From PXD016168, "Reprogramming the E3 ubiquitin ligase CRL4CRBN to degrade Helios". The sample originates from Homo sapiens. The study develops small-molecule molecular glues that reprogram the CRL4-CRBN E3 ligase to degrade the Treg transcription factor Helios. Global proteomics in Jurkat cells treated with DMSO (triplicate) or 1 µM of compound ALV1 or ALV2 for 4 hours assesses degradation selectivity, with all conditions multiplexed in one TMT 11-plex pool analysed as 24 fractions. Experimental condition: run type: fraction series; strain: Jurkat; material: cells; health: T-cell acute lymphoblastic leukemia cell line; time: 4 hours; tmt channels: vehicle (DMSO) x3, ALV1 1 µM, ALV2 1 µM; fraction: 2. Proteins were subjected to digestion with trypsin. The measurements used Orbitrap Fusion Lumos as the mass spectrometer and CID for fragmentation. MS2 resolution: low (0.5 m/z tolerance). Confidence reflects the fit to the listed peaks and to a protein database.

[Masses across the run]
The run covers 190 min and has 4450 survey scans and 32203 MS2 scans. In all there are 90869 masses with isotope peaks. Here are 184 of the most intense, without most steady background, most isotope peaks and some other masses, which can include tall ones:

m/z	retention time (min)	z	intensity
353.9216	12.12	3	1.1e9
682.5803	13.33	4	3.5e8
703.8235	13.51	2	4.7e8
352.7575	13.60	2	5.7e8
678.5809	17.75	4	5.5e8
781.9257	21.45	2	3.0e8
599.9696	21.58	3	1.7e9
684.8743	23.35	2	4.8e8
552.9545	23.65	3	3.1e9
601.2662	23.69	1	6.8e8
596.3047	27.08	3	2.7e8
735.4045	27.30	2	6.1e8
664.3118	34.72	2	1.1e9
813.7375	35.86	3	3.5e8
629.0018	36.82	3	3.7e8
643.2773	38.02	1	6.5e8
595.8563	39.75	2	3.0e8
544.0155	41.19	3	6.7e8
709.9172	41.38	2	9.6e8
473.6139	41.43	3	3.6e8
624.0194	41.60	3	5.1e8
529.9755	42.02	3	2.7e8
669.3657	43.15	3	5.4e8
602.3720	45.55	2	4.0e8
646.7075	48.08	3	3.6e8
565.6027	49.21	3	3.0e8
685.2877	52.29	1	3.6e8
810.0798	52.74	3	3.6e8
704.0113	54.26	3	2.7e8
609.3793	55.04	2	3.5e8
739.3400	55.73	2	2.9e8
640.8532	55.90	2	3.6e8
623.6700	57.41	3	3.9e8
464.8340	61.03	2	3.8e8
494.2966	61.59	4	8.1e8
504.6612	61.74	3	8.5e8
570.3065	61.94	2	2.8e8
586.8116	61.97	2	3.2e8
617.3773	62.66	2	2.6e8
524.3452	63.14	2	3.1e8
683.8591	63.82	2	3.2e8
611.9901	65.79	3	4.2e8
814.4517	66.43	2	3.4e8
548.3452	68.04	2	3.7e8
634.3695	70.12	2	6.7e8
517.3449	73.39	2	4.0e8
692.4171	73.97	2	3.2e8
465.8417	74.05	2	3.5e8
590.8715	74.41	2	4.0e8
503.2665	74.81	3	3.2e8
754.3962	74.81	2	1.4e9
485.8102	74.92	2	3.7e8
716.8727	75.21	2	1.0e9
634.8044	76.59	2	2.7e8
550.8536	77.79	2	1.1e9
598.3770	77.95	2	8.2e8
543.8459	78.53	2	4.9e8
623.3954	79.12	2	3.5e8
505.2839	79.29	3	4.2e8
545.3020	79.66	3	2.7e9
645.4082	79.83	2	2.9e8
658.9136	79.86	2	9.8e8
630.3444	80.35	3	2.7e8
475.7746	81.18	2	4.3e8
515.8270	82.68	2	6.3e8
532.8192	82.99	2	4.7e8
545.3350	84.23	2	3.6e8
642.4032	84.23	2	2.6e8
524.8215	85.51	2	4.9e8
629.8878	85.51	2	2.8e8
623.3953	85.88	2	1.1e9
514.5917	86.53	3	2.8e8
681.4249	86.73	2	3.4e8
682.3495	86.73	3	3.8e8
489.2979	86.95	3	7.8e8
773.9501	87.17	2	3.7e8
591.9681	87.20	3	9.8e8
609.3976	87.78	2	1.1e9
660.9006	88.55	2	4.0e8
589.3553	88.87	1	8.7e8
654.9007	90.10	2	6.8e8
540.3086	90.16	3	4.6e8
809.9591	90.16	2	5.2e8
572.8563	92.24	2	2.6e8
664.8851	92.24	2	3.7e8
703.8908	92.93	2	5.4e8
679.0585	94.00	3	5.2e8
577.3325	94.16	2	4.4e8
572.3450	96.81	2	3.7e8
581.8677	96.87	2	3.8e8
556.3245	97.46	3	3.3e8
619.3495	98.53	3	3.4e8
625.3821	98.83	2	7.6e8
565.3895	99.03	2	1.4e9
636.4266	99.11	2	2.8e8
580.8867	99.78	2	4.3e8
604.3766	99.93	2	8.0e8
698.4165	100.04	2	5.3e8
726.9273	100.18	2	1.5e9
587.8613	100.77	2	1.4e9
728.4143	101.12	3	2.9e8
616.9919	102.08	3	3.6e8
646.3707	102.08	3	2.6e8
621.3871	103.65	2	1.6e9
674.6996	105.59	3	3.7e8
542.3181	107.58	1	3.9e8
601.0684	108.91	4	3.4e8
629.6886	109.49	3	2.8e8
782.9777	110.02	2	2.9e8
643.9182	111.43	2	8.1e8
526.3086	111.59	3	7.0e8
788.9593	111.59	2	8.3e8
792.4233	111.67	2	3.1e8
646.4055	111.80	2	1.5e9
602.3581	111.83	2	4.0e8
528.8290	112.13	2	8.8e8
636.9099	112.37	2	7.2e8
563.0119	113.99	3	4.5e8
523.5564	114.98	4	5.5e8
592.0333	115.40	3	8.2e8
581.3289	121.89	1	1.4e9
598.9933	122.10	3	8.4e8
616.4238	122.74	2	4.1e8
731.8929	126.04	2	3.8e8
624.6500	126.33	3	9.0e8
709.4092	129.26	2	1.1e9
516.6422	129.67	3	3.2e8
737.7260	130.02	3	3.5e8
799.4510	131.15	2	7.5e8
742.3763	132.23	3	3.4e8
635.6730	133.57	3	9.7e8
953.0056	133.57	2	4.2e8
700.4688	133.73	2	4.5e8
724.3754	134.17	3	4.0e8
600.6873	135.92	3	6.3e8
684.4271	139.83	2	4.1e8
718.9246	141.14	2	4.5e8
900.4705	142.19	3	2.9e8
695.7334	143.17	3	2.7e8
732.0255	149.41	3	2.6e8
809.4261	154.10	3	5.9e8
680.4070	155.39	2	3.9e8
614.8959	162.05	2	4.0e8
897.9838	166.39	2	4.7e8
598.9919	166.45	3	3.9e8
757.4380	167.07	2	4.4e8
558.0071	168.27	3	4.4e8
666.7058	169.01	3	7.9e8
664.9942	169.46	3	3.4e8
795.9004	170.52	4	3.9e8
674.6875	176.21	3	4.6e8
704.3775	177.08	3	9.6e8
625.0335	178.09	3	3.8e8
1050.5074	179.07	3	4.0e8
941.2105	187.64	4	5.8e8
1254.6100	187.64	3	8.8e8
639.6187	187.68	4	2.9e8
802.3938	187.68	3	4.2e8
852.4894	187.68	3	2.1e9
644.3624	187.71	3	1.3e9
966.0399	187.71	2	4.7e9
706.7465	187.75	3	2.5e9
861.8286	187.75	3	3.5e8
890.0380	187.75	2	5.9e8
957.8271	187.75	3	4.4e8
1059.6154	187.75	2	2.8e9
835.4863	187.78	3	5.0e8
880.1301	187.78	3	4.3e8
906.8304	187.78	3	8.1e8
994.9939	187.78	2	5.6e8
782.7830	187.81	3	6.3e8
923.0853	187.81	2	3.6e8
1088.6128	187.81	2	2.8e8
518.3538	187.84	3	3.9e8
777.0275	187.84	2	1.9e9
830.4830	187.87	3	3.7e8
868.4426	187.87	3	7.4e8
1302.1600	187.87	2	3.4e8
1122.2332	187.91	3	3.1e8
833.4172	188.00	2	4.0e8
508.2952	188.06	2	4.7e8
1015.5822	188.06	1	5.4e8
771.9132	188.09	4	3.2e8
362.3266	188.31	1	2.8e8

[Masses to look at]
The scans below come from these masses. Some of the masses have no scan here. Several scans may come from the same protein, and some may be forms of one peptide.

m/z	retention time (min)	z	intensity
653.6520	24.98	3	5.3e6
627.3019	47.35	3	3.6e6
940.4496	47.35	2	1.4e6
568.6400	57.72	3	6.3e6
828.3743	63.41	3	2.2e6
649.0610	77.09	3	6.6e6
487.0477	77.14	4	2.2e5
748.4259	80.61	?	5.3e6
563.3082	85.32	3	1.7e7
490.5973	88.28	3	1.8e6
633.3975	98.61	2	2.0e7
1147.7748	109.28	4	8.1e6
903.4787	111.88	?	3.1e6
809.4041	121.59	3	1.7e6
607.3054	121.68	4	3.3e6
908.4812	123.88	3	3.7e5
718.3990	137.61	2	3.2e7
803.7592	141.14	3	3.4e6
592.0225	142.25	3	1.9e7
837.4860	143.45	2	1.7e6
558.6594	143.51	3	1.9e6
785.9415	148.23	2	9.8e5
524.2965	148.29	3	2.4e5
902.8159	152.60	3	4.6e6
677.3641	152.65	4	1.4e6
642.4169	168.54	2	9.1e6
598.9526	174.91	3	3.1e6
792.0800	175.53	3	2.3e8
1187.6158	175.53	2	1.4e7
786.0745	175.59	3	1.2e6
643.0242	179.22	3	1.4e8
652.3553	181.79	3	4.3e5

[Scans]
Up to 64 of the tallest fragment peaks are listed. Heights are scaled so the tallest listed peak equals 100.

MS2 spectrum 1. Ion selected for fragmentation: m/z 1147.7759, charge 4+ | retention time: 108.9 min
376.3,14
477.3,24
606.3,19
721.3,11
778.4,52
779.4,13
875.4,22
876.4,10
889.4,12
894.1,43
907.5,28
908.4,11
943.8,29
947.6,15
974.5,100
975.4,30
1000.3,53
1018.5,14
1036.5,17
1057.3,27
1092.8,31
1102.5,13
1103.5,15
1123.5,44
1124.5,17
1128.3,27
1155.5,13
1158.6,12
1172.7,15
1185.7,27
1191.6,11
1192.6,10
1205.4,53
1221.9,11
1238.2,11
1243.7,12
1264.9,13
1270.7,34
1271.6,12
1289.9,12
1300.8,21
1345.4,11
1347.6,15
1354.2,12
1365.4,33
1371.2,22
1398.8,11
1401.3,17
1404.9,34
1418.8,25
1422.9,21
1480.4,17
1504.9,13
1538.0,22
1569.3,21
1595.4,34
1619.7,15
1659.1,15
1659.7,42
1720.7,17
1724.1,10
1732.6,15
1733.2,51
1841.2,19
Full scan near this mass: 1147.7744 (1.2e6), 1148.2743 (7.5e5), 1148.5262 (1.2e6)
Proposed peptide: (tmt)-VESSENVPSPTHPPVVINAADDDEDDDDQFSEEGDETK(tmt) via the M+1 peak
Confidence in the match: 95%
Not ruled out: nothing close
Peak assignments: b_7 (974.5), y_31 3+ (1205.4), b_17 2+ (1000.3), y_5 (778.4), b_30 2+ (1733.2), y_8 (1123.5), b_15 2+ (894.1), b_29 2+ (1659.7), b_28 2+ (1595.4), y_9 (1270.7), b_24 2+ (1365.4), b_19 2+ (1092.8), b_7 M+1 (975.4), b_16 2+ (943.8), y_6 (907.5), b_20 2+ (1128.3), b_18 2+ (1057.3), b_21 2+ (1185.7), y_2 (477.3), b_6 (875.4), b_27 2+ (1538.0), b_25 2+ (1422.9), b_23 2+ (1300.8), b_32 2+ (1841.2), y_3 (606.3), y_23 2+ (1401.3), y_7 (1036.5), b_26 2+ (1480.4), y_8 M+1 (1124.5), y_7-H2O (1018.5), y_1 (376.3), y_5 M+1 (779.4), y_9 M+1 (1271.6), b_9 (1158.6), y_6-H2O (889.4), y_4 (721.3), y_6 M+1 (908.4), y_20 2+ (1238.2), y_10 (1398.8), b_6 M+1 (876.4)

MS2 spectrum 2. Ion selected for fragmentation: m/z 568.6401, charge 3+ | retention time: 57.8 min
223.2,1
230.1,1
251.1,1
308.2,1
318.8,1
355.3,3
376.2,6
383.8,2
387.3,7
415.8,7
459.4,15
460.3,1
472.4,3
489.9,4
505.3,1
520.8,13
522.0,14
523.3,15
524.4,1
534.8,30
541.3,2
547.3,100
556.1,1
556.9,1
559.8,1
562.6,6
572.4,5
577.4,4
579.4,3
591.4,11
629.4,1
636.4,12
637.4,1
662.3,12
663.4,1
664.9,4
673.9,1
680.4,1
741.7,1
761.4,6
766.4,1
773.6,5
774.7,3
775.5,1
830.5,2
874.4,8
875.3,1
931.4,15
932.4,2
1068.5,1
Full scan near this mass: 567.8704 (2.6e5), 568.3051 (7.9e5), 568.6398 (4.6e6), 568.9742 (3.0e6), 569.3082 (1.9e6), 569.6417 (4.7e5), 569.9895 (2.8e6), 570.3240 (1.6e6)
Proposed peptide: (tmt)-DSDDVLGHIM(ox)K(tmt)
Confidence in the match: 99%
Not ruled out: nothing close
Peak assignments: b_3 (547.3), b_8 2+ (534.8), b_7 (931.4), y_2 (523.3), y_7 2+ (522.0), b_4 (662.3), y_3 (636.4), b_9 2+ (591.4), b_6 (874.4), y_4 2+ (387.3), y_5 2+ (415.8), parent-H2O 3+ (562.6), b_5 (761.4), y_1 (376.2), b_10 2+ (664.9), y_8 2+ (579.4), y_6 2+ (472.4), b_7 M+1 (932.4), y_5 (830.5), b_6 M+1 (875.3), y_2 M+1 (524.4), b_4 M+1 (663.4), b_8 (1068.5), y_3 M+1 (637.4)

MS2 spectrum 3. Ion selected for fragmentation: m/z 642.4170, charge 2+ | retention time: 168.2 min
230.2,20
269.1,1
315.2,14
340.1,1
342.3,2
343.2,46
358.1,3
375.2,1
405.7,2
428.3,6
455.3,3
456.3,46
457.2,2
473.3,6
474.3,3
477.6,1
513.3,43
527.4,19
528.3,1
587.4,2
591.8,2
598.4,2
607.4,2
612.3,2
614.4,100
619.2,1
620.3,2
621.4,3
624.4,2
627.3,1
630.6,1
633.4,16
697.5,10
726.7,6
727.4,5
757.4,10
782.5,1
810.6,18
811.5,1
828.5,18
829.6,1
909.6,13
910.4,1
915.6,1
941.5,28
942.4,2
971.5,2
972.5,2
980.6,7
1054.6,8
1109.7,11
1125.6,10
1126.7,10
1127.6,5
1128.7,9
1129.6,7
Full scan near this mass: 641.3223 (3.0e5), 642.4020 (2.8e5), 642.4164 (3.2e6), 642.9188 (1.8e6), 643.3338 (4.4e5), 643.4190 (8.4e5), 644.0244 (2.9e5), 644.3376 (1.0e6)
Proposed peptide: (tmt)-LLALGLVAER
Confidence in the match: 99%
Not ruled out: nothing close
Peak assignments: b_1 (343.2), b_2 (456.3), y_9 (941.5), b_3 (527.4), b_6 (810.6), y_8 (828.5), parent-H2O 2+ (633.4), a_1 (315.2), b_7 (909.6), b_9 (1109.7), y_7 (757.4), b_5 (697.5), b_8 (980.6), a_2 (428.3), y_4 (474.3), y_3-NH3 (358.1), y_9 M+1 (942.4), y_3 (375.2), b_7 M+1 (910.4), b_3 M+1 (528.3), y_8 M+1 (829.6)

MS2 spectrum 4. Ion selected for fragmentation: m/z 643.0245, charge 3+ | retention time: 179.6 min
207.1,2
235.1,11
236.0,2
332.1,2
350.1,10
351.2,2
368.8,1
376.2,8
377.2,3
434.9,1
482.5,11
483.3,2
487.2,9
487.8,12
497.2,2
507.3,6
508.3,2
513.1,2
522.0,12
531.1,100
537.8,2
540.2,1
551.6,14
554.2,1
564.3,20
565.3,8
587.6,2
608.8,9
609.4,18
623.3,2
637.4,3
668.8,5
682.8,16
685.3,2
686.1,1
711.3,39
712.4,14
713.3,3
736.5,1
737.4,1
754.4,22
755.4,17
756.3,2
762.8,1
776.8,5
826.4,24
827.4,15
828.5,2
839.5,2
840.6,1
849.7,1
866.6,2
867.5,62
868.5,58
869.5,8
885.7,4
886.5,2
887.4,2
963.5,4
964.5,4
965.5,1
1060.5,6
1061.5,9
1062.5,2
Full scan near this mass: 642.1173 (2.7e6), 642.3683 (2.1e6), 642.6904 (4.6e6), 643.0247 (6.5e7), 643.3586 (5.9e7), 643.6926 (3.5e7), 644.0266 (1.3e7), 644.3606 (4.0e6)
Proposed peptide: (tmt)-FYTLIPHDFGMK(tmt)
Confidence in the match: 99%
Not ruled out: nothing close
Peak assignments: y_7 2+ (531.1), b_5 (867.5), y_4 (711.3), y_5 (826.4), b_4 (754.4), y_3 (564.3), b_9 2+ (682.8), y_5 M+1 (827.4), y_4 M+1 (712.4), b_7 2+ (551.6), y_7-H2O 2+ (522.0), y_6 2+ or b_6 2+ (482.5), b_8 2+ (608.8), y_3 M+1 (565.3), y_1 (376.2), y_7 (1060.5), y_2 (507.3), y_6 (963.5), a_5 (839.5), y_2 M+1 (508.3)

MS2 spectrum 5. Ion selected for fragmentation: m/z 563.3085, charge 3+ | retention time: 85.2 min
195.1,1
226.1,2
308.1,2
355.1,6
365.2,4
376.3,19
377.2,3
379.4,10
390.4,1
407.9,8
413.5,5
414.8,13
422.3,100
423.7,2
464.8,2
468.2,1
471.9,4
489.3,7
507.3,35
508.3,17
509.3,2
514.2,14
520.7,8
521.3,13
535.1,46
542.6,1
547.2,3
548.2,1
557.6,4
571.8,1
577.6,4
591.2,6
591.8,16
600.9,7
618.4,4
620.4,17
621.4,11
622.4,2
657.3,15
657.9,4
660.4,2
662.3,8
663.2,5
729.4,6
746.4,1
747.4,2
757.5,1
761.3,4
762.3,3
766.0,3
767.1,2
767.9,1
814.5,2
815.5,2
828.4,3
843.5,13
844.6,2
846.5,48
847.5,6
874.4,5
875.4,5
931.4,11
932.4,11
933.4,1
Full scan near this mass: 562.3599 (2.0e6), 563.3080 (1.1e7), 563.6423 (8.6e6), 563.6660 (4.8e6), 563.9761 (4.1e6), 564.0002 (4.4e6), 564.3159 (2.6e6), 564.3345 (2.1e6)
Compared with scan 2, the neutral mass is about 15.99 Da lighter. Recurring here: that scan's b_3, b_4, b_5, b_6, b_7, b_8 2+, b_9 2+ and y_1. Moved by the same mass, divided by the ion's charge: scan 2's b_10 2+ to 657.3, y_2 to 507.3, y_3 to 620.4, y_4 2+ to 379.4, y_5 to 814.5.
Proposed peptide: (tmt)-DSDDVLGHIMK(tmt)
Confidence in the match: 99%
Not ruled out: nothing close
Peak assignments: b_8 2+ (535.1), y_2 (507.3), y_1 (376.3), y_3 (620.4), b_10 2+ (657.3), y_7 2+ (514.2), b_7 (931.4), y_4 2+ (379.4), b_4 (662.3), y_5 2+ (407.9), y_2-H2O (489.3), b_9 2+ (591.2), b_6 (874.4), b_5 (761.3), b_3 (547.2), y_1 M+1 (377.2), y_5 (814.5), b_3 M+1 (548.2)

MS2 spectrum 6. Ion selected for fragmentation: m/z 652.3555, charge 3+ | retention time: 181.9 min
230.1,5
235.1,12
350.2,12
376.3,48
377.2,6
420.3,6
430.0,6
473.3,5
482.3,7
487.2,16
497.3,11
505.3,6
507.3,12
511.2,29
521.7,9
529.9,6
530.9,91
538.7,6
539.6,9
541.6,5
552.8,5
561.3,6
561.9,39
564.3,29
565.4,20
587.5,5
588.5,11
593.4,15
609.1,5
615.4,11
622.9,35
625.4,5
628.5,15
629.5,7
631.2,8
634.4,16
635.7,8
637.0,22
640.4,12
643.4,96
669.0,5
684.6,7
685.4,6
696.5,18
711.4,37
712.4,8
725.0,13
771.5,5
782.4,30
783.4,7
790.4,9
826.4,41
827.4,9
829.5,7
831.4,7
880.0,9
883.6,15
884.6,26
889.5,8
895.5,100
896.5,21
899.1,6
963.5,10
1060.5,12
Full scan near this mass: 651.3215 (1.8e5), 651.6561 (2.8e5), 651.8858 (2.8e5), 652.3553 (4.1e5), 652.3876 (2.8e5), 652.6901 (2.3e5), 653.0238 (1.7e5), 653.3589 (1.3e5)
Relative to scan 4, the neutral mass is about 27.99 Da heavier. Shared peaks include scan 4's y_1, y_2, y_3, y_4, y_5, y_6, y_7 and y_7 2+. Shifted by that mass, divided by the ion's charge: scan 4's b_4 to 782.4, b_5 to 895.5, b_8 2+ to 622.9, b_9 2+ to 696.5.
Proposed peptide: (tmt)-FYT(fo)LIPHDFGMK(tmt)
Confidence in the match: 85%
Not ruled out: nothing close
Peak assignments: b_5 (895.5), y_7 2+ (530.9), y_1 (376.3), y_5 (826.4), y_4 (711.4), b_8 2+ (622.9), b_4 (782.4), y_3 (564.3), b_5 M+1 (896.5), b_9 2+ (696.5), b_10 2+ (725.0), y_7 (1060.5), y_2 (507.3), b_6 2+ (497.3), y_6 (963.5), y_5 M+1 (827.4), y_4 M+1 (712.4), y_6 2+ (482.3), b_4 M+1 (783.4), y_8 2+ (587.5)

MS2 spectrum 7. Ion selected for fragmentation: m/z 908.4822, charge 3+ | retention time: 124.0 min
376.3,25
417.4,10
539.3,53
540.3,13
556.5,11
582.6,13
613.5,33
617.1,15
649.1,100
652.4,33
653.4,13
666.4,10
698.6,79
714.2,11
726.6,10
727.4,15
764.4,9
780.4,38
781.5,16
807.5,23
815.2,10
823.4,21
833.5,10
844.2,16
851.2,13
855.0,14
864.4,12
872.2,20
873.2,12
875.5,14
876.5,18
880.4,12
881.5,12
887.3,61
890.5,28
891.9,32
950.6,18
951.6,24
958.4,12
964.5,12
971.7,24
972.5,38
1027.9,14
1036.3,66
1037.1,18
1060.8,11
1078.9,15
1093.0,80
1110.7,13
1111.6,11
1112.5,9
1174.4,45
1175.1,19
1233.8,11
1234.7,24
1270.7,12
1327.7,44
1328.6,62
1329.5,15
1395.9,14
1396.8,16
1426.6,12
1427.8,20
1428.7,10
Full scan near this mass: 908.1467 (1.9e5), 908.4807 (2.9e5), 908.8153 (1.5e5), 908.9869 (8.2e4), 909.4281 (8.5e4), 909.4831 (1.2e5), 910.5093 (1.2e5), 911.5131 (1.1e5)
Proposed peptide: (tmt)-VIHNASIM(ox)NAVGC(cam)C(cam)GLQLYK(tmt) via the M+1 peak
Confidence in the match: 50%
Not ruled out: (tmt)-VIHNASIM(ox)N(deam)AVGC(cam)C(cam)GLQLYK(tmt), 45%
The extra dalton could be deamidation or an isotope peak.
Peak assignments (best match): b_10 2+ (649.1), b_18 2+ (1093.0), b_11 2+ (698.6), b_17 2+ (1036.3), b_14 2+ (887.3), y_2 (539.3), b_19 2+ (1174.4), y_9 (1327.7), y_4 (780.4), y_3 (652.4), b_9 2+ (613.5), y_1 (376.3), y_6 (950.6), y_4 M+1 (781.5), b_11 (1395.9), y_3 M+1 (653.4), y_7 (1110.7), y_2 M+1 (540.3), y_13 2+ (880.4), y_10 (1426.6), y_8 (1270.7), b_7 (964.5), b_8 2+ (556.5), y_10 2+ (714.2), b_6-H2O (833.5), b_5 (764.4)

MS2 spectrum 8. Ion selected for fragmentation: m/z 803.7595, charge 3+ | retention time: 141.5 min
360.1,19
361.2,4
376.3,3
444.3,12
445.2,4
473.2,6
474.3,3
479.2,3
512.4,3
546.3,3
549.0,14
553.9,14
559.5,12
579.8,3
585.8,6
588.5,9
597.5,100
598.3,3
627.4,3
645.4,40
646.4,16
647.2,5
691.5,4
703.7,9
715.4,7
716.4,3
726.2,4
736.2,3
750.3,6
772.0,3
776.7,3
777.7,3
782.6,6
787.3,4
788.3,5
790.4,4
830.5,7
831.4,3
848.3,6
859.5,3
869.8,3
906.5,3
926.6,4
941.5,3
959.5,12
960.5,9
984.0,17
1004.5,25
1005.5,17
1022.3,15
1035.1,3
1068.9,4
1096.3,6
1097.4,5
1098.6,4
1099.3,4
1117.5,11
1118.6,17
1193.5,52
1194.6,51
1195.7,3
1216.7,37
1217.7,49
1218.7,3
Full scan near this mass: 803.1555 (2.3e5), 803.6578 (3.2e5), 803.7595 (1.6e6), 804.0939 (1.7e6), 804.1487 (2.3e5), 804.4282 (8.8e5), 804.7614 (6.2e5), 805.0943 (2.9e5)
Proposed peptide: (tmt)-TNTVPFDLVPHEDGVDVAVR
Confidence in the match: 99%
Not ruled out: nothing close
Peak assignments: y_11 2+ (597.5), y_11 (1193.5), b_4 (645.4), b_9 (1216.7), b_7 (1004.5), b_7 M+1 (1005.5), b_16 2+ (984.0), b_19 2+ (1118.6), b_4 M+1 (646.4), y_10 2+ (549.0), y_4 (444.3), y_9 (959.5), b_8 (1117.5), y_13 2+ (703.7), y_11-H2O 2+ (588.5), y_9 M+1 (960.5), y_8 (830.5), y_7 (715.4), b_12 2+ (790.4), b_3 (546.3), y_8 M+1 (831.4), y_7 M+1 (716.4), y_9-H2O (941.5), b_4-H2O (627.4)

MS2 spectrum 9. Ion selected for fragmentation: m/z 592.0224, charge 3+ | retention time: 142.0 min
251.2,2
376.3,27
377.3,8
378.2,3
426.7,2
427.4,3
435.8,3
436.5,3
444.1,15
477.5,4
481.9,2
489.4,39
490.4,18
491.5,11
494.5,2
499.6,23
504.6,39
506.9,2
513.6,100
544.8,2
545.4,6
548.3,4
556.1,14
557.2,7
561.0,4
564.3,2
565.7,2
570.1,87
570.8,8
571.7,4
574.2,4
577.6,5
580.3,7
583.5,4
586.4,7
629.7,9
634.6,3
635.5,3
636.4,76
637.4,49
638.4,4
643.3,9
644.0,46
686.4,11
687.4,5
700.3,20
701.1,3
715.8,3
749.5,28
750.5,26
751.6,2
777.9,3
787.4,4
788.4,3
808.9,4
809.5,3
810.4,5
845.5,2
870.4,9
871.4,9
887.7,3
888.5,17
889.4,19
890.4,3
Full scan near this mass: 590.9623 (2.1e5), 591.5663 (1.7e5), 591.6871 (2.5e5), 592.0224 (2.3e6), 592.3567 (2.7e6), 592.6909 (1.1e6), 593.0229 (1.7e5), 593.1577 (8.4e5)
Proposed peptide: (tmt)-DLVETTHLFLK(tmt)
Confidence in the match: 99%
Not ruled out: nothing close
Peak assignments: b_7 2+ (513.6), b_8 2+ (570.1), y_3 (636.4), y_2 (489.4), y_4 (749.5), y_1 (376.3), b_10 2+ (700.3), b_6 (888.5), y_5 2+ (444.1), b_4 (686.4), b_6-H2O (870.4), b_9 2+ (643.3), y_1 M+1 (377.3), b_4 M+1 (687.4), b_5 (787.4)

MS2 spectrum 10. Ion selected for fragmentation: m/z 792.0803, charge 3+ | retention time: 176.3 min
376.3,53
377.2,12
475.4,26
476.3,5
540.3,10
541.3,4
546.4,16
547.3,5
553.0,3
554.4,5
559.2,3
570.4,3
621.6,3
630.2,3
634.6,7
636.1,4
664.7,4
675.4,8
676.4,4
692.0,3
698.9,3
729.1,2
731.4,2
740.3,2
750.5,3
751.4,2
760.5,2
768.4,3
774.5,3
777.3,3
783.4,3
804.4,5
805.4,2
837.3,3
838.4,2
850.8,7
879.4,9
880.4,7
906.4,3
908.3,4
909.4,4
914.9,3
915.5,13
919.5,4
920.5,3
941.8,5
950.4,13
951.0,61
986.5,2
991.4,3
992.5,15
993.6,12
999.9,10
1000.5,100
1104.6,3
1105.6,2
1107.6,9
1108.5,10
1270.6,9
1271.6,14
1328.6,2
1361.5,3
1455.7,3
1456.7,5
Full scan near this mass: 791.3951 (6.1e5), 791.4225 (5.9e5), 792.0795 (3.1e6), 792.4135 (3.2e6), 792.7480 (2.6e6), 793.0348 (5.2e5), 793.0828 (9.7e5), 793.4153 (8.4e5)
Proposed peptide: (tmt)-FYPLEIDYGQDEEAVK(tmt)
Confidence in the match: 99%
Not ruled out: nothing close
Peak assignments: y_1 (376.3), y_2 (475.4), y_3 (546.4), b_6 (992.5), b_14 2+ (950.4), b_15 2+ or y_15 2+ (999.9), b_2 (540.3), b_8 (1270.6), b_5 (879.4), b_7 (1107.6), y_4 (675.4), b_5 M+1 (880.4), y_2 M+1 (476.3), y_5 (804.4), y_3 M+1 (547.3), y_6 (919.5), b_2 M+1 (541.3), y_4 M+1 (676.4), b_4 (750.5), y_8 (1104.6), y_6 M+1 (920.5), y_10 2+ (692.0), y_8 2+ (553.0), b_13 2+ (914.9), b_10 (1455.7), y_5 M+1 (805.4), y_8 M+1 (1105.6)

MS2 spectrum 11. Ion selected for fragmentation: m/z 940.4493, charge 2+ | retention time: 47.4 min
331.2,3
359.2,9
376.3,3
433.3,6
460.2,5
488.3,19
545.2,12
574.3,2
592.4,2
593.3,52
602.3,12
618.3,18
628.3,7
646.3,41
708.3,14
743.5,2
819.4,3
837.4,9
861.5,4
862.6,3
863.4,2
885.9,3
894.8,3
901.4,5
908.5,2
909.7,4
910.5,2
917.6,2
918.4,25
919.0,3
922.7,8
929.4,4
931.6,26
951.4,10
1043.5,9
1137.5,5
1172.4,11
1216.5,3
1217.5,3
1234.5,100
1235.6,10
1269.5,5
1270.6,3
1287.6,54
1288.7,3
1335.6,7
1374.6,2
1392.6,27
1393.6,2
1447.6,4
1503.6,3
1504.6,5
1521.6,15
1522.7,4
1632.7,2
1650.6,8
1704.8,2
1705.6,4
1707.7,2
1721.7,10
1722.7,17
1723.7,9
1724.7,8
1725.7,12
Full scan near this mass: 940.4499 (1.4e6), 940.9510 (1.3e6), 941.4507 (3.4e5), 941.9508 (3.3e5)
Proposed peptide: (tmt)-EEGTPWNEDC(cam)GK(tmt)
Confidence in the match: 99%
Not ruled out: nothing close
Peak assignments: y_8 (1234.5), b_9 (1287.6), y_3 (593.3), b_4 (646.3), y_10 (1392.6), parent-H2O 2+ (931.6), b_2 (488.3), a_4 (618.3), y_11 (1521.6), y_4 (708.3), b_3 (545.2), b_8 (1172.4), y_6 (951.4), y_8 M+1 (1235.6), y_5 (837.4), b_1 (359.2), b_7 (1043.5), y_9 (1335.6), b_4-H2O (628.3), y_2 (433.3), y_7 (1137.5), a_2 (460.2), b_9-H2O (1269.5), a_6 (901.4), b_10 (1447.6), b_6 (929.4), y_11 M+1 (1522.7), y_8-H2O (1216.5), y_11-H2O (1503.6), y_1 (376.3), a_1 (331.2), y_5-H2O (819.4), b_9 M+1 (1288.7), y_10-H2O (1374.6), y_10 M+1 (1393.6)

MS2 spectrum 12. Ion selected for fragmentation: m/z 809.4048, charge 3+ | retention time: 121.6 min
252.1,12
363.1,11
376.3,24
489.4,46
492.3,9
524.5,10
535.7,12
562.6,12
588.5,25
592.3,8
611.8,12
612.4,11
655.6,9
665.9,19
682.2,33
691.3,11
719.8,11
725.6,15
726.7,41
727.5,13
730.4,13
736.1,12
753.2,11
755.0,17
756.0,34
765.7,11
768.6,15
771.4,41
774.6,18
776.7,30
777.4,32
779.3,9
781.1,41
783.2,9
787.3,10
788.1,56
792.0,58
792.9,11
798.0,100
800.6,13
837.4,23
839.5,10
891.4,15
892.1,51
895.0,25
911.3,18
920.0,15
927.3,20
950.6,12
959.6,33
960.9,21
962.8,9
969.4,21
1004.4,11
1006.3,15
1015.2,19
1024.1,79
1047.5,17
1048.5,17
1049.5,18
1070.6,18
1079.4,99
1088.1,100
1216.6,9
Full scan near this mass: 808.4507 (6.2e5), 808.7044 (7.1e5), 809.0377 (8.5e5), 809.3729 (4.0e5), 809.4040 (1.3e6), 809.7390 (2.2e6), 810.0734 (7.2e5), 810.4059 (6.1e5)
Proposed peptide: NHQEEDLTEFLC(cam)ANHVLK(tmt)
Confidence in the match: 99%
Not ruled out: nothing close
Peak assignments: y_16 2+ (1088.1), y_15 2+ (1024.1), y_2 (489.4), y_11 2+ (781.1), y_17 3+ (771.4), y_14 2+ (959.6), y_13 2+ (895.0), y_3 (588.5), y_1 (376.3), y_12 2+ (837.4), b_16 2+ (969.4), y_9 2+ (665.9), y_7 (1070.6), b_15 2+ (920.0), y_4 (725.6), y_10 2+ (730.4), b_2 (252.1), b_3-NH3 or y_4 2+ (363.1), b_6 (753.2), y_5 (839.5), b_4-NH3 (492.3), y_8 2+ (592.3)

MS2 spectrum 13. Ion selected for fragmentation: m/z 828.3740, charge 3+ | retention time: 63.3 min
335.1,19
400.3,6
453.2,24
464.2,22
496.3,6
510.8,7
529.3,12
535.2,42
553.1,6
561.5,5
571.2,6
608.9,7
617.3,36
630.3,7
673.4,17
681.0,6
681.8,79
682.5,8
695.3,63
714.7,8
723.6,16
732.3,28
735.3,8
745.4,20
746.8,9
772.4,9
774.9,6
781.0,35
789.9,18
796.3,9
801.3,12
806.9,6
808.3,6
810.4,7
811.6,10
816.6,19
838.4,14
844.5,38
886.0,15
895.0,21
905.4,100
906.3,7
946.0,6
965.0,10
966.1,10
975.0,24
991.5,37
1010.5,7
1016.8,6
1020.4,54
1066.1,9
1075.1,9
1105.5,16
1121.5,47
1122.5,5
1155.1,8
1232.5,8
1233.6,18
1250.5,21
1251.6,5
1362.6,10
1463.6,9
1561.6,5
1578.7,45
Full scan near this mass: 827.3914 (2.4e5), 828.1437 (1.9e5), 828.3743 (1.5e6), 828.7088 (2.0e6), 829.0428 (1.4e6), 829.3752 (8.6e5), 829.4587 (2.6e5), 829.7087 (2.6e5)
Proposed peptide: (tmt)-AVETDVM(ox)NQETDPLC(cam)AEC(cam)R
Confidence in the match: 99%
Not ruled out: nothing close
Peak assignments: y_7 (905.4), b_10 2+ (681.8), y_5 (695.3), y_8 (1020.4), y_9 (1121.5), b_12 (1578.7), y_4 (535.2), b_6 (844.5), b_7 (991.5), b_9 2+ (617.3), b_12-H2O 2+ (781.0), b_11 2+ (732.3), y_7 2+ (453.2), b_15 2+ (975.0), y_3 (464.2), b_14 2+ (895.0), y_10 (1250.5), b_5 (745.4), y_2 (335.1), b_12 2+ (789.9), b_9 (1233.6), b_8 (1105.5), b_11-H2O 2+ (723.6), b_14-H2O 2+ (886.0), b_13 2+ (838.4), b_3 (529.3), b_15-H2O 2+ (966.1), b_10 (1362.6), y_12 2+ (746.8), b_17-H2O 2+ (1066.1), b_17 2+ (1075.1), b_11 (1463.6), y_10-H2O (1232.5), b_18 2+ (1155.1), b_16 2+ (1010.5), y_7 M+1 (906.3), y_8 2+ (510.8), b_4 (630.3), b_2 (400.3), y_11-H2O 2+ (681.0), b_7 2+ (496.3), y_6 (808.3), y_9 2+ (561.5), y_10 M+1 (1251.6), y_9 M+1 (1122.5), b_12-NH3 (1561.6)

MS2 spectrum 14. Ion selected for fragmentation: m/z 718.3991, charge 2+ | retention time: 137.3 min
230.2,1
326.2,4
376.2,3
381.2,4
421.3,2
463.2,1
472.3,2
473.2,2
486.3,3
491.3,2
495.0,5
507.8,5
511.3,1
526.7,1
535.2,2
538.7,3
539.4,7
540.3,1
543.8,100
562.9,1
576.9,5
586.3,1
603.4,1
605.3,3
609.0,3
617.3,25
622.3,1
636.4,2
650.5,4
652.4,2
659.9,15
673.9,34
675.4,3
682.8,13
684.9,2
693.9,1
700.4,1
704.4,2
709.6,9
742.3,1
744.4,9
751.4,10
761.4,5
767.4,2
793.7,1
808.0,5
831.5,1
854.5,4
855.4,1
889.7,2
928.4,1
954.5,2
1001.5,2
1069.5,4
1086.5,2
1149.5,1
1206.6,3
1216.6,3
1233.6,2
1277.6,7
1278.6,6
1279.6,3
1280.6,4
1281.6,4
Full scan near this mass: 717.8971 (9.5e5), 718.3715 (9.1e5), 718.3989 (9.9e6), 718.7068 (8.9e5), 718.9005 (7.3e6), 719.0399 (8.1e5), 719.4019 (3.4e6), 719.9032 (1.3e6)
Proposed peptide: (tmt)-GGFNRPLDFIA
Confidence in the match: 99%
Not ruled out: nothing close
Peak assignments: b_8 2+ (543.8), b_10 2+ (673.9), b_9 2+ (617.3), parent-H2O 2+ (709.6), b_5-NH3 (744.4), b_5 (761.4), b_8-NH3 (1069.5), b_2-H2O (326.2), y_6 (675.4), b_4 (605.3), b_9-NH3 (1216.6), b_3 (491.3), b_9 (1233.6)

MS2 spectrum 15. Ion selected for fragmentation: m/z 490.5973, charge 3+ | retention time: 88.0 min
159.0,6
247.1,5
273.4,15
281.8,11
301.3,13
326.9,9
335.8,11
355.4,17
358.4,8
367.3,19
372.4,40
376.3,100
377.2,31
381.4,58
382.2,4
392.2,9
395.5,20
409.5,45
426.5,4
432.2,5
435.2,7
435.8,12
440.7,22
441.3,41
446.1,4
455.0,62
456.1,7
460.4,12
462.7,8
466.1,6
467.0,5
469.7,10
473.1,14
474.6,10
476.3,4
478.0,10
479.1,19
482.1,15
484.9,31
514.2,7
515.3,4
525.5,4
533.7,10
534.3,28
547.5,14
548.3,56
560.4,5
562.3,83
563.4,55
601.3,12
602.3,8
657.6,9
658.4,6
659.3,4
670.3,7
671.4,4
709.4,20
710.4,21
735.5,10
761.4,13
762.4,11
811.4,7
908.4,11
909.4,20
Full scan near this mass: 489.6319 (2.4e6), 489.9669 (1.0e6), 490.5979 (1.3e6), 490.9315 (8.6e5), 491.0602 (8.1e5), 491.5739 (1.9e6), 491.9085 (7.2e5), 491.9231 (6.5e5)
Proposed peptide: (tmt)-HFSC(cam)FWK(tmt)
Confidence in the match: 99%
Not ruled out: nothing close
Peak assignments: y_1 (376.3), y_2 (562.3), b_5 2+ (455.0), b_4 2+ (381.4), b_4-H2O 2+ (372.4), parent-H2O 3+ (484.9), y_1 M+1 (377.2), y_3 (709.4), y_5 2+ (479.1), b_1 (367.3), y_3 2+ (355.4), b_4 (761.4), b_3 2+ (301.3), b_3 (601.3), y_2 2+ (281.8), b_5 (908.4), y_5-H2O 2+ (469.7), b_2 (514.2), y_4 2+ (435.2), imm(W) (159.0)

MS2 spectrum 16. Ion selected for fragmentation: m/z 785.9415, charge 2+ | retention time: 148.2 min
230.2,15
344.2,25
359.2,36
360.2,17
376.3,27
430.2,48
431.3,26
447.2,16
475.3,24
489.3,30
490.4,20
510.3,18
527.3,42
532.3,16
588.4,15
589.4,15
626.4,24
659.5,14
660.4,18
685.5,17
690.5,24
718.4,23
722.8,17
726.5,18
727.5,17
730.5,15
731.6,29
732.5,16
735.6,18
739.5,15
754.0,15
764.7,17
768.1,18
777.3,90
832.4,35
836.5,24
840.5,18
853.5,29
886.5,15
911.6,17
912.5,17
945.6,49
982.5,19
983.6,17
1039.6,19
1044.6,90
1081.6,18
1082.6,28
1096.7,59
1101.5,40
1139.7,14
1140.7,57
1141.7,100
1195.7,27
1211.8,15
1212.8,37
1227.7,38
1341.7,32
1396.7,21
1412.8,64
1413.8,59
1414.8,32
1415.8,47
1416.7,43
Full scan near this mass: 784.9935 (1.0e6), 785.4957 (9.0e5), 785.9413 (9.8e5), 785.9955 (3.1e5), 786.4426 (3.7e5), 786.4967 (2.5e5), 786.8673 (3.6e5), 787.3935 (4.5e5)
Proposed peptide: (tmt)-NMGWNLVGPVVR
Confidence in the match: 99%
Not ruled out: nothing close
Peak assignments: b_7 (1044.6), parent-H2O 2+ (777.3), y_10 (1096.7), b_6 (945.6), y_5 (527.3), b_8 (1101.5), y_11 (1227.7), b_5 (832.4), y_8 (853.5), b_1 (344.2), y_6 (626.4), b_2 (475.3), y_8-NH3 (836.5), b_4 (718.4), b_11 (1396.7), y_9 (1039.6), y_5-NH3 (510.3), a_2 (447.2), b_3 (532.3), y_7 (739.5)

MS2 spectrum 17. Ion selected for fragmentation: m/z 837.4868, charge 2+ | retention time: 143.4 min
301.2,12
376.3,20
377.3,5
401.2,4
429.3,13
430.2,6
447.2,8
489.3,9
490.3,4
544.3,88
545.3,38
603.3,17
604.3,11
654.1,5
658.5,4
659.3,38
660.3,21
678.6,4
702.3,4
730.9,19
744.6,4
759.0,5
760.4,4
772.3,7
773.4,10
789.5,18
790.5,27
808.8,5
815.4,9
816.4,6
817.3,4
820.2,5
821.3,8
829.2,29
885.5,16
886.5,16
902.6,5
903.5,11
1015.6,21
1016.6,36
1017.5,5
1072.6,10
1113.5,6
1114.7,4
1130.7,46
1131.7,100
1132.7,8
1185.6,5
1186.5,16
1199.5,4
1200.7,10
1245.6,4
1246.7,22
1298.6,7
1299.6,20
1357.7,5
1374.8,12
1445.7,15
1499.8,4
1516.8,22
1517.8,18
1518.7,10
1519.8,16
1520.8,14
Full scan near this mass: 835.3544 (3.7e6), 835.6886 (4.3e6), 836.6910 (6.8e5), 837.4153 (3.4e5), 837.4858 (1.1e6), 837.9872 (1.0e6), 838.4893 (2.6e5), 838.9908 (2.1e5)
Proposed peptide: (tmt)-AQN(deam)DLIWNIK(tmt)
Confidence in the match: 98%
Not ruled out: nothing close
Peak assignments: b_3 (544.3), y_7 (1130.7), b_4 (659.3), b_3 M+1 (545.3), y_6 (1015.6), b_4 M+1 (660.3), y_1 (376.3), y_4 (789.5), y_3 (603.3), b_6 or y_5-NH3 (885.5), b_2 (429.3), b_1 (301.2), y_2 (489.3), b_5 (772.3), b_9 (1298.6), y_1 M+1 (377.3), y_5 (902.6), b_8 (1185.6), y_8 (1245.6), a_2 (401.2)

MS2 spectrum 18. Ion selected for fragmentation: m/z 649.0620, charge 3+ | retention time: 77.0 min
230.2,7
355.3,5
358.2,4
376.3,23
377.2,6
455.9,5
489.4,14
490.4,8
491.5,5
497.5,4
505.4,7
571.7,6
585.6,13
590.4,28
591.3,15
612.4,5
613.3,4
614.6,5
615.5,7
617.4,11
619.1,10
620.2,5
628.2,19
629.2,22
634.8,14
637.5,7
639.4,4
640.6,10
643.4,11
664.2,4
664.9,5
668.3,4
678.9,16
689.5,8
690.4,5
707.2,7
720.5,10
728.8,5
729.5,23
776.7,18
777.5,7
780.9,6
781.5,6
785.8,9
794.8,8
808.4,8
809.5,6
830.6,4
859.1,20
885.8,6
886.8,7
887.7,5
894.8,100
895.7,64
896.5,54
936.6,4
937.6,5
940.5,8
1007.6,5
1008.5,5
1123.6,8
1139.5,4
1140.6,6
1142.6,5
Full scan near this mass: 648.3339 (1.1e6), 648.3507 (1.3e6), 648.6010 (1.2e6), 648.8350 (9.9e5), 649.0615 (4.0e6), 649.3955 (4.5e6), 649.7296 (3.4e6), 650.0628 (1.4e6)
Proposed peptide: (tmt)-GVSRPVIAC(cam)SVTIK(tmt)
Confidence in the match: 99%
Not ruled out: nothing close
Peak assignments: y_3 (590.4), y_1 (376.3), b_10 2+ or b_4 (629.2), b_13-H2O 2+ or y_5 (776.7), y_3 M+1 (591.3), y_2 (489.4), b_9 2+ (585.6), parent-H2O 3+ (643.4), b_13 2+ (785.8), b_6-NH3 (808.4), y_4 (689.5), b_8 2+ (505.4), y_1 M+1 (377.2), b_4-NH3 (612.4), y_7 (1007.6), y_6 (936.6)

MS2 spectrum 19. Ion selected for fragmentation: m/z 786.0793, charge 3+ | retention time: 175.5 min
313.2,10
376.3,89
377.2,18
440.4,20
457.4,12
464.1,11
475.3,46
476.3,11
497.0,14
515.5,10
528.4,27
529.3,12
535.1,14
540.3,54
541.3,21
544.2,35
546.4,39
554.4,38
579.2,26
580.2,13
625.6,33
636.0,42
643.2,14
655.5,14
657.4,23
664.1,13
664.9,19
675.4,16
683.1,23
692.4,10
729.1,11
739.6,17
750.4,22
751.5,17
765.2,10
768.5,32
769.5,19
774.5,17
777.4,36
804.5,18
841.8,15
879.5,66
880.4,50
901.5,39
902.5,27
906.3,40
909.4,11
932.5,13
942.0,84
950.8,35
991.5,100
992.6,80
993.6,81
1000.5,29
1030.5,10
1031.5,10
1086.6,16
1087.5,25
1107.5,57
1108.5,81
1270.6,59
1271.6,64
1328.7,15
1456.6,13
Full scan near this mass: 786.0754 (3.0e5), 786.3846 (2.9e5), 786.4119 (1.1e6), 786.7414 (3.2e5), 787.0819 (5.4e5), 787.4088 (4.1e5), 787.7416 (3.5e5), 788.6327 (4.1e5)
Proposed peptide: unassigned

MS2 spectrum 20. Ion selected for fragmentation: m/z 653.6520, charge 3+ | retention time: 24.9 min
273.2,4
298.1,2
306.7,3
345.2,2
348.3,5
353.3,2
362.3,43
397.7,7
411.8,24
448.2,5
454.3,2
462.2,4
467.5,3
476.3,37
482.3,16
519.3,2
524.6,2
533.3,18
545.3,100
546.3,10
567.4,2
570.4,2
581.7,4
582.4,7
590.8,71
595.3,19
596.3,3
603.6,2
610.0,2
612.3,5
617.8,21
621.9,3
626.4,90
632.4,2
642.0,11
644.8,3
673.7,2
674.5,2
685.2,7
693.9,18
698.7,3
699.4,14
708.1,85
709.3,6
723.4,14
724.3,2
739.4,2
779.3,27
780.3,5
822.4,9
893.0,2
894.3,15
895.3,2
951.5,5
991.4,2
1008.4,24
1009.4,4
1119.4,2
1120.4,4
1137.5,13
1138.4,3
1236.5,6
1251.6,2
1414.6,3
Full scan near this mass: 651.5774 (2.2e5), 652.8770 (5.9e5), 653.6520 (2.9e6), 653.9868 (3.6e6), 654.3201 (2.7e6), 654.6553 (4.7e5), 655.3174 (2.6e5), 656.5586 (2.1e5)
Proposed peptide: (tmt)-DHLQVENDAYPGTDR
Confidence in the match: 99%
Not ruled out: nothing close
Peak assignments: y_5 (545.3), b_9 2+ (626.4), b_10 2+ (708.1), b_8 2+ (590.8), b_4 2+ (362.3), b_6 2+ (476.3), y_7 (779.3), b_5 2+ (411.8), y_9 (1008.4), b_3 (595.3), b_7 2+ (533.3), b_2 (482.3), y_8 (894.3), b_4 (723.4), y_10 (1137.5), y_5 M+1 (546.3), b_5 (822.4), y_11 (1236.5), y_7 M+1 (780.3), y_4 (448.2), b_6 (951.5), b_8-H2O 2+ (581.7), y_9 M+1 (1009.4), y_10-NH3 (1120.4), y_10 M+1 (1138.4), b_10 (1414.6), b_3 M+1 (596.3), y_8 M+1 (895.3), b_14 2+ (893.0), b_1 (345.2), y_9-NH3 (991.4), b_9 (1251.6), y_12-H2O 2+ (673.7), b_4 M+1 (724.3)

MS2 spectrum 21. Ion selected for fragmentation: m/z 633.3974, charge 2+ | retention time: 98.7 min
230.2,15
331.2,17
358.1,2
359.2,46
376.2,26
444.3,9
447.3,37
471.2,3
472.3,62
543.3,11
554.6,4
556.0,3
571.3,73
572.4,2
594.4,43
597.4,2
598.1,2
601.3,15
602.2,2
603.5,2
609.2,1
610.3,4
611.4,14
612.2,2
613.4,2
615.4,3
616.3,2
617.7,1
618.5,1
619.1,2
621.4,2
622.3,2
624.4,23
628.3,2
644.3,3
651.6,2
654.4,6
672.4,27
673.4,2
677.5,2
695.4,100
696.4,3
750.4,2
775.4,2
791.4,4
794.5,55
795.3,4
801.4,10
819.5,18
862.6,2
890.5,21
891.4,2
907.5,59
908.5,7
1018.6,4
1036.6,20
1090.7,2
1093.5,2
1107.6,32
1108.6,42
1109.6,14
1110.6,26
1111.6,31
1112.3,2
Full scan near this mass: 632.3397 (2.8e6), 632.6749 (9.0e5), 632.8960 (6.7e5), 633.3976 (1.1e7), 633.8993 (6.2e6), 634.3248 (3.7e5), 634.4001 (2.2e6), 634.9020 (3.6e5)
Proposed peptide: (tmt)-ELVTFAK(tmt)
Confidence in the match: 99%
Not ruled out: nothing close
Peak assignments: y_4 (695.4), b_3 (571.3), b_2 (472.3), y_6 (907.5), y_5 (794.5), b_1 (359.2), y_3 (594.4), y_2 (447.3), b_4 (672.4), y_1 (376.2), parent-H2O 2+ (624.4), b_6 (890.5), b_5 (819.5), a_1 (331.2), a_3 (543.3), b_5-H2O (801.4), a_2 (444.3), y_6 M+1 (908.5), b_4-H2O (654.4), a_5 (791.4), y_5 M+1 (795.3), y_4 M+1 (696.4), y_4-H2O (677.5), b_6 M+1 (891.4), b_3 M+1 (572.4), b_4 M+1 (673.4)

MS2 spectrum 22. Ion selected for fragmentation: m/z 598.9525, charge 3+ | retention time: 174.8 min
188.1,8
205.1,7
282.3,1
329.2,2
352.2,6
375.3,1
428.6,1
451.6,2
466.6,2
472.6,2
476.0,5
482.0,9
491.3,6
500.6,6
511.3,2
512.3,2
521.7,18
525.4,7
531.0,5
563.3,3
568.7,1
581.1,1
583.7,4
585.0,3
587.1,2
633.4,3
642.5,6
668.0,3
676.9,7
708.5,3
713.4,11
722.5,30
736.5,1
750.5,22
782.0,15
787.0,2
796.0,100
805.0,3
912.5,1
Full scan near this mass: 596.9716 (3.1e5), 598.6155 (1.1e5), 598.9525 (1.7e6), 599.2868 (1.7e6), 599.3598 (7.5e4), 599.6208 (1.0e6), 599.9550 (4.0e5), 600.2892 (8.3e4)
Proposed peptide: (tmt)-VPHWYHFSC(cam)FW
Confidence in the match: 99%
Not ruled out: nothing close
Peak assignments: b_10 2+ (796.0), b_9 2+ (722.5), b_9-H2O 2+ (713.4), b_9 3+ (482.0), b_6 2+ (525.4), y_1 (205.1), y_2 (352.2), b_8 2+ (642.5), b_3 (563.3), b_8-H2O 2+ (633.4), b_10-H2O 2+ (787.0), b_1 (329.2), b_5 (912.5)

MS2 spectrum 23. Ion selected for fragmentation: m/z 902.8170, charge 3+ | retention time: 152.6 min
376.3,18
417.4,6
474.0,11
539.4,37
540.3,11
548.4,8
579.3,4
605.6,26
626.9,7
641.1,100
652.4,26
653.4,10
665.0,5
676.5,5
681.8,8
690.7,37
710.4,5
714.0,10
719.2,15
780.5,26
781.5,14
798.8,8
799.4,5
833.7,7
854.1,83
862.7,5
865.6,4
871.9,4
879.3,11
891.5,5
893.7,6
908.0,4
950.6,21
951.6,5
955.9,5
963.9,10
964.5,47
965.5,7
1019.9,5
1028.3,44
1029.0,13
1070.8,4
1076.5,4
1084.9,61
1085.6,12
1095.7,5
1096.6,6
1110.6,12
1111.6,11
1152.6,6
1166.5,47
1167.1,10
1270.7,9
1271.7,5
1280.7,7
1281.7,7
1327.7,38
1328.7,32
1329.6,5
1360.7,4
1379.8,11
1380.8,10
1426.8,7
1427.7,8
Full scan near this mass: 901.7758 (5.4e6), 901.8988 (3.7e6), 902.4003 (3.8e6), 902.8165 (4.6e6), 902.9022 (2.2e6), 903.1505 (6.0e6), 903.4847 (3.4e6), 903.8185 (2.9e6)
Proposed peptide: (tmt)-VIHNASIMNAVGC(cam)C(cam)GLQLYK(tmt)
Confidence in the match: 99%
Not ruled out: nothing close
Peak assignments: b_10 2+ (641.1), b_18 2+ (1084.9), b_19 2+ (1166.5), b_17 2+ (1028.3), y_9 (1327.7), b_11 2+ (690.7), y_2 (539.4), y_9 M+1 (1328.7), y_4 (780.5), y_3 (652.4), b_9 2+ (605.6), y_6 (950.6), y_1 (376.3), b_12 2+ (719.2), y_4 M+1 (781.5), y_7 (1110.6), y_2 M+1 (540.3), b_11 (1379.8), b_14 2+ (879.3), b_16 2+ (963.9), y_10 2+ (714.0), y_3 M+1 (653.4), b_11 M+1 (1380.8), y_8 (1270.7), b_8 2+ (548.4), b_10 (1280.7), y_10 (1426.8), b_10 M+1 (1281.7), y_5 (893.7), b_13 2+ (799.4), y_8 M+1 (1271.7), b_4-NH3 (676.5), y_6 M+1 (951.6), b_8 (1095.7), y_13 2+ (871.9), b_3 (579.3)

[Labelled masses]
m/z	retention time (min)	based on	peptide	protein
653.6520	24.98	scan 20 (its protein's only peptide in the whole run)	(tmt)-DHLQVENDAYPGTDR	AGGF1 (rests on one peptide)
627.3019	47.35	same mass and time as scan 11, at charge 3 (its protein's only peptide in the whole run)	(tmt)-EEGTPWNEDC(cam)GK(tmt)	NOL8 (rests on one peptide)
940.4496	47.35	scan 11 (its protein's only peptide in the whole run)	(tmt)-EEGTPWNEDC(cam)GK(tmt)	NOL8 (rests on one peptide)
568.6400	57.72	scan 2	(tmt)-DSDDVLGHIM(ox)K(tmt)	TIMELESS
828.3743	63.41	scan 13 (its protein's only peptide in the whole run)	(tmt)-AVETDVM(ox)NQETDPLC(cam)AEC(cam)R	RPUSD2 (rests on one peptide)
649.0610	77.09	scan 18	(tmt)-GVSRPVIAC(cam)SVTIK(tmt)	SNU13
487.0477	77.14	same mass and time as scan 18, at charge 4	(tmt)-GVSRPVIAC(cam)SVTIK(tmt)	SNU13
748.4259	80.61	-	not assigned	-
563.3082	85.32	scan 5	(tmt)-DSDDVLGHIMK(tmt)	TIMELESS
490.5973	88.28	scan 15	(tmt)-HFSC(cam)FWK(tmt)	PARP1
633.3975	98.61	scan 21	(tmt)-ELVTFAK(tmt)	TIMELESS
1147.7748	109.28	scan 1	(tmt)-VESSENVPSPTHPPVVINAADDDEDDDDQFSEEGDETK(tmt) via the M+1 peak	ZC3H11A
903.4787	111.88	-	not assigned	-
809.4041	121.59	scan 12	NHQEEDLTEFLC(cam)ANHVLK(tmt)	CNPY3
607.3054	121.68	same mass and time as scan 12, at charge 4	NHQEEDLTEFLC(cam)ANHVLK(tmt)	CNPY3
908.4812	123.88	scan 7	(tmt)-VIHNASIM(ox)NAVGC(cam)C(cam)GLQLYK(tmt) via the M+1 peak (uncertain)	DPH5
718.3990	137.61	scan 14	(tmt)-GGFNRPLDFIA	SNRNP27
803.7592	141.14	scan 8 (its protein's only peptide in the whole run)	(tmt)-TNTVPFDLVPHEDGVDVAVR	MUL1 (rests on one peptide)
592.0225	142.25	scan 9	(tmt)-DLVETTHLFLK(tmt)	TIMELESS
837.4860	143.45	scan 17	(tmt)-AQN(deam)DLIWNIK(tmt)	PARP1
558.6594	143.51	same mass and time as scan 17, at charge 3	(tmt)-AQN(deam)DLIWNIK(tmt)	PARP1
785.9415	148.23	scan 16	(tmt)-NMGWNLVGPVVR	GLMN
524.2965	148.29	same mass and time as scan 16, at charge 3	(tmt)-NMGWNLVGPVVR	GLMN
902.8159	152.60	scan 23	(tmt)-VIHNASIMNAVGC(cam)C(cam)GLQLYK(tmt)	DPH5
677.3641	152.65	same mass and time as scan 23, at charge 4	(tmt)-VIHNASIMNAVGC(cam)C(cam)GLQLYK(tmt)	DPH5
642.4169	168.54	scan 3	(tmt)-LLALGLVAER	TIMELESS
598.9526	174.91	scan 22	(tmt)-VPHWYHFSC(cam)FW	PARP1
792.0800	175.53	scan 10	(tmt)-FYPLEIDYGQDEEAVK(tmt)	PARP1
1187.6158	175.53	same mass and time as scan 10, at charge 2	(tmt)-FYPLEIDYGQDEEAVK(tmt)	PARP1
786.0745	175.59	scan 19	not assigned	-
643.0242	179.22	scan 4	(tmt)-FYTLIPHDFGMK(tmt)	PARP1
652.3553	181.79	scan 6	(tmt)-FYT(fo)LIPHDFGMK(tmt)	PARP1

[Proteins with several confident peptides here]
- Scans 2, 3, 5, 9 and 21: 4 peptides of Protein timeless homolog (TIMELESS, Q9UNS1). These scans cover residues 501-511, 765-771, 906-916 and 931-940 of its 1208 residues.
- Scans 4, 6, 10, 15, 17 and 22: 5 peptides of Poly [ADP-ribose] polymerase 1 (PARP1, P09874). These scans cover residues 48-59, 240-249, 638-653 and 736-747 of its 1014 residues.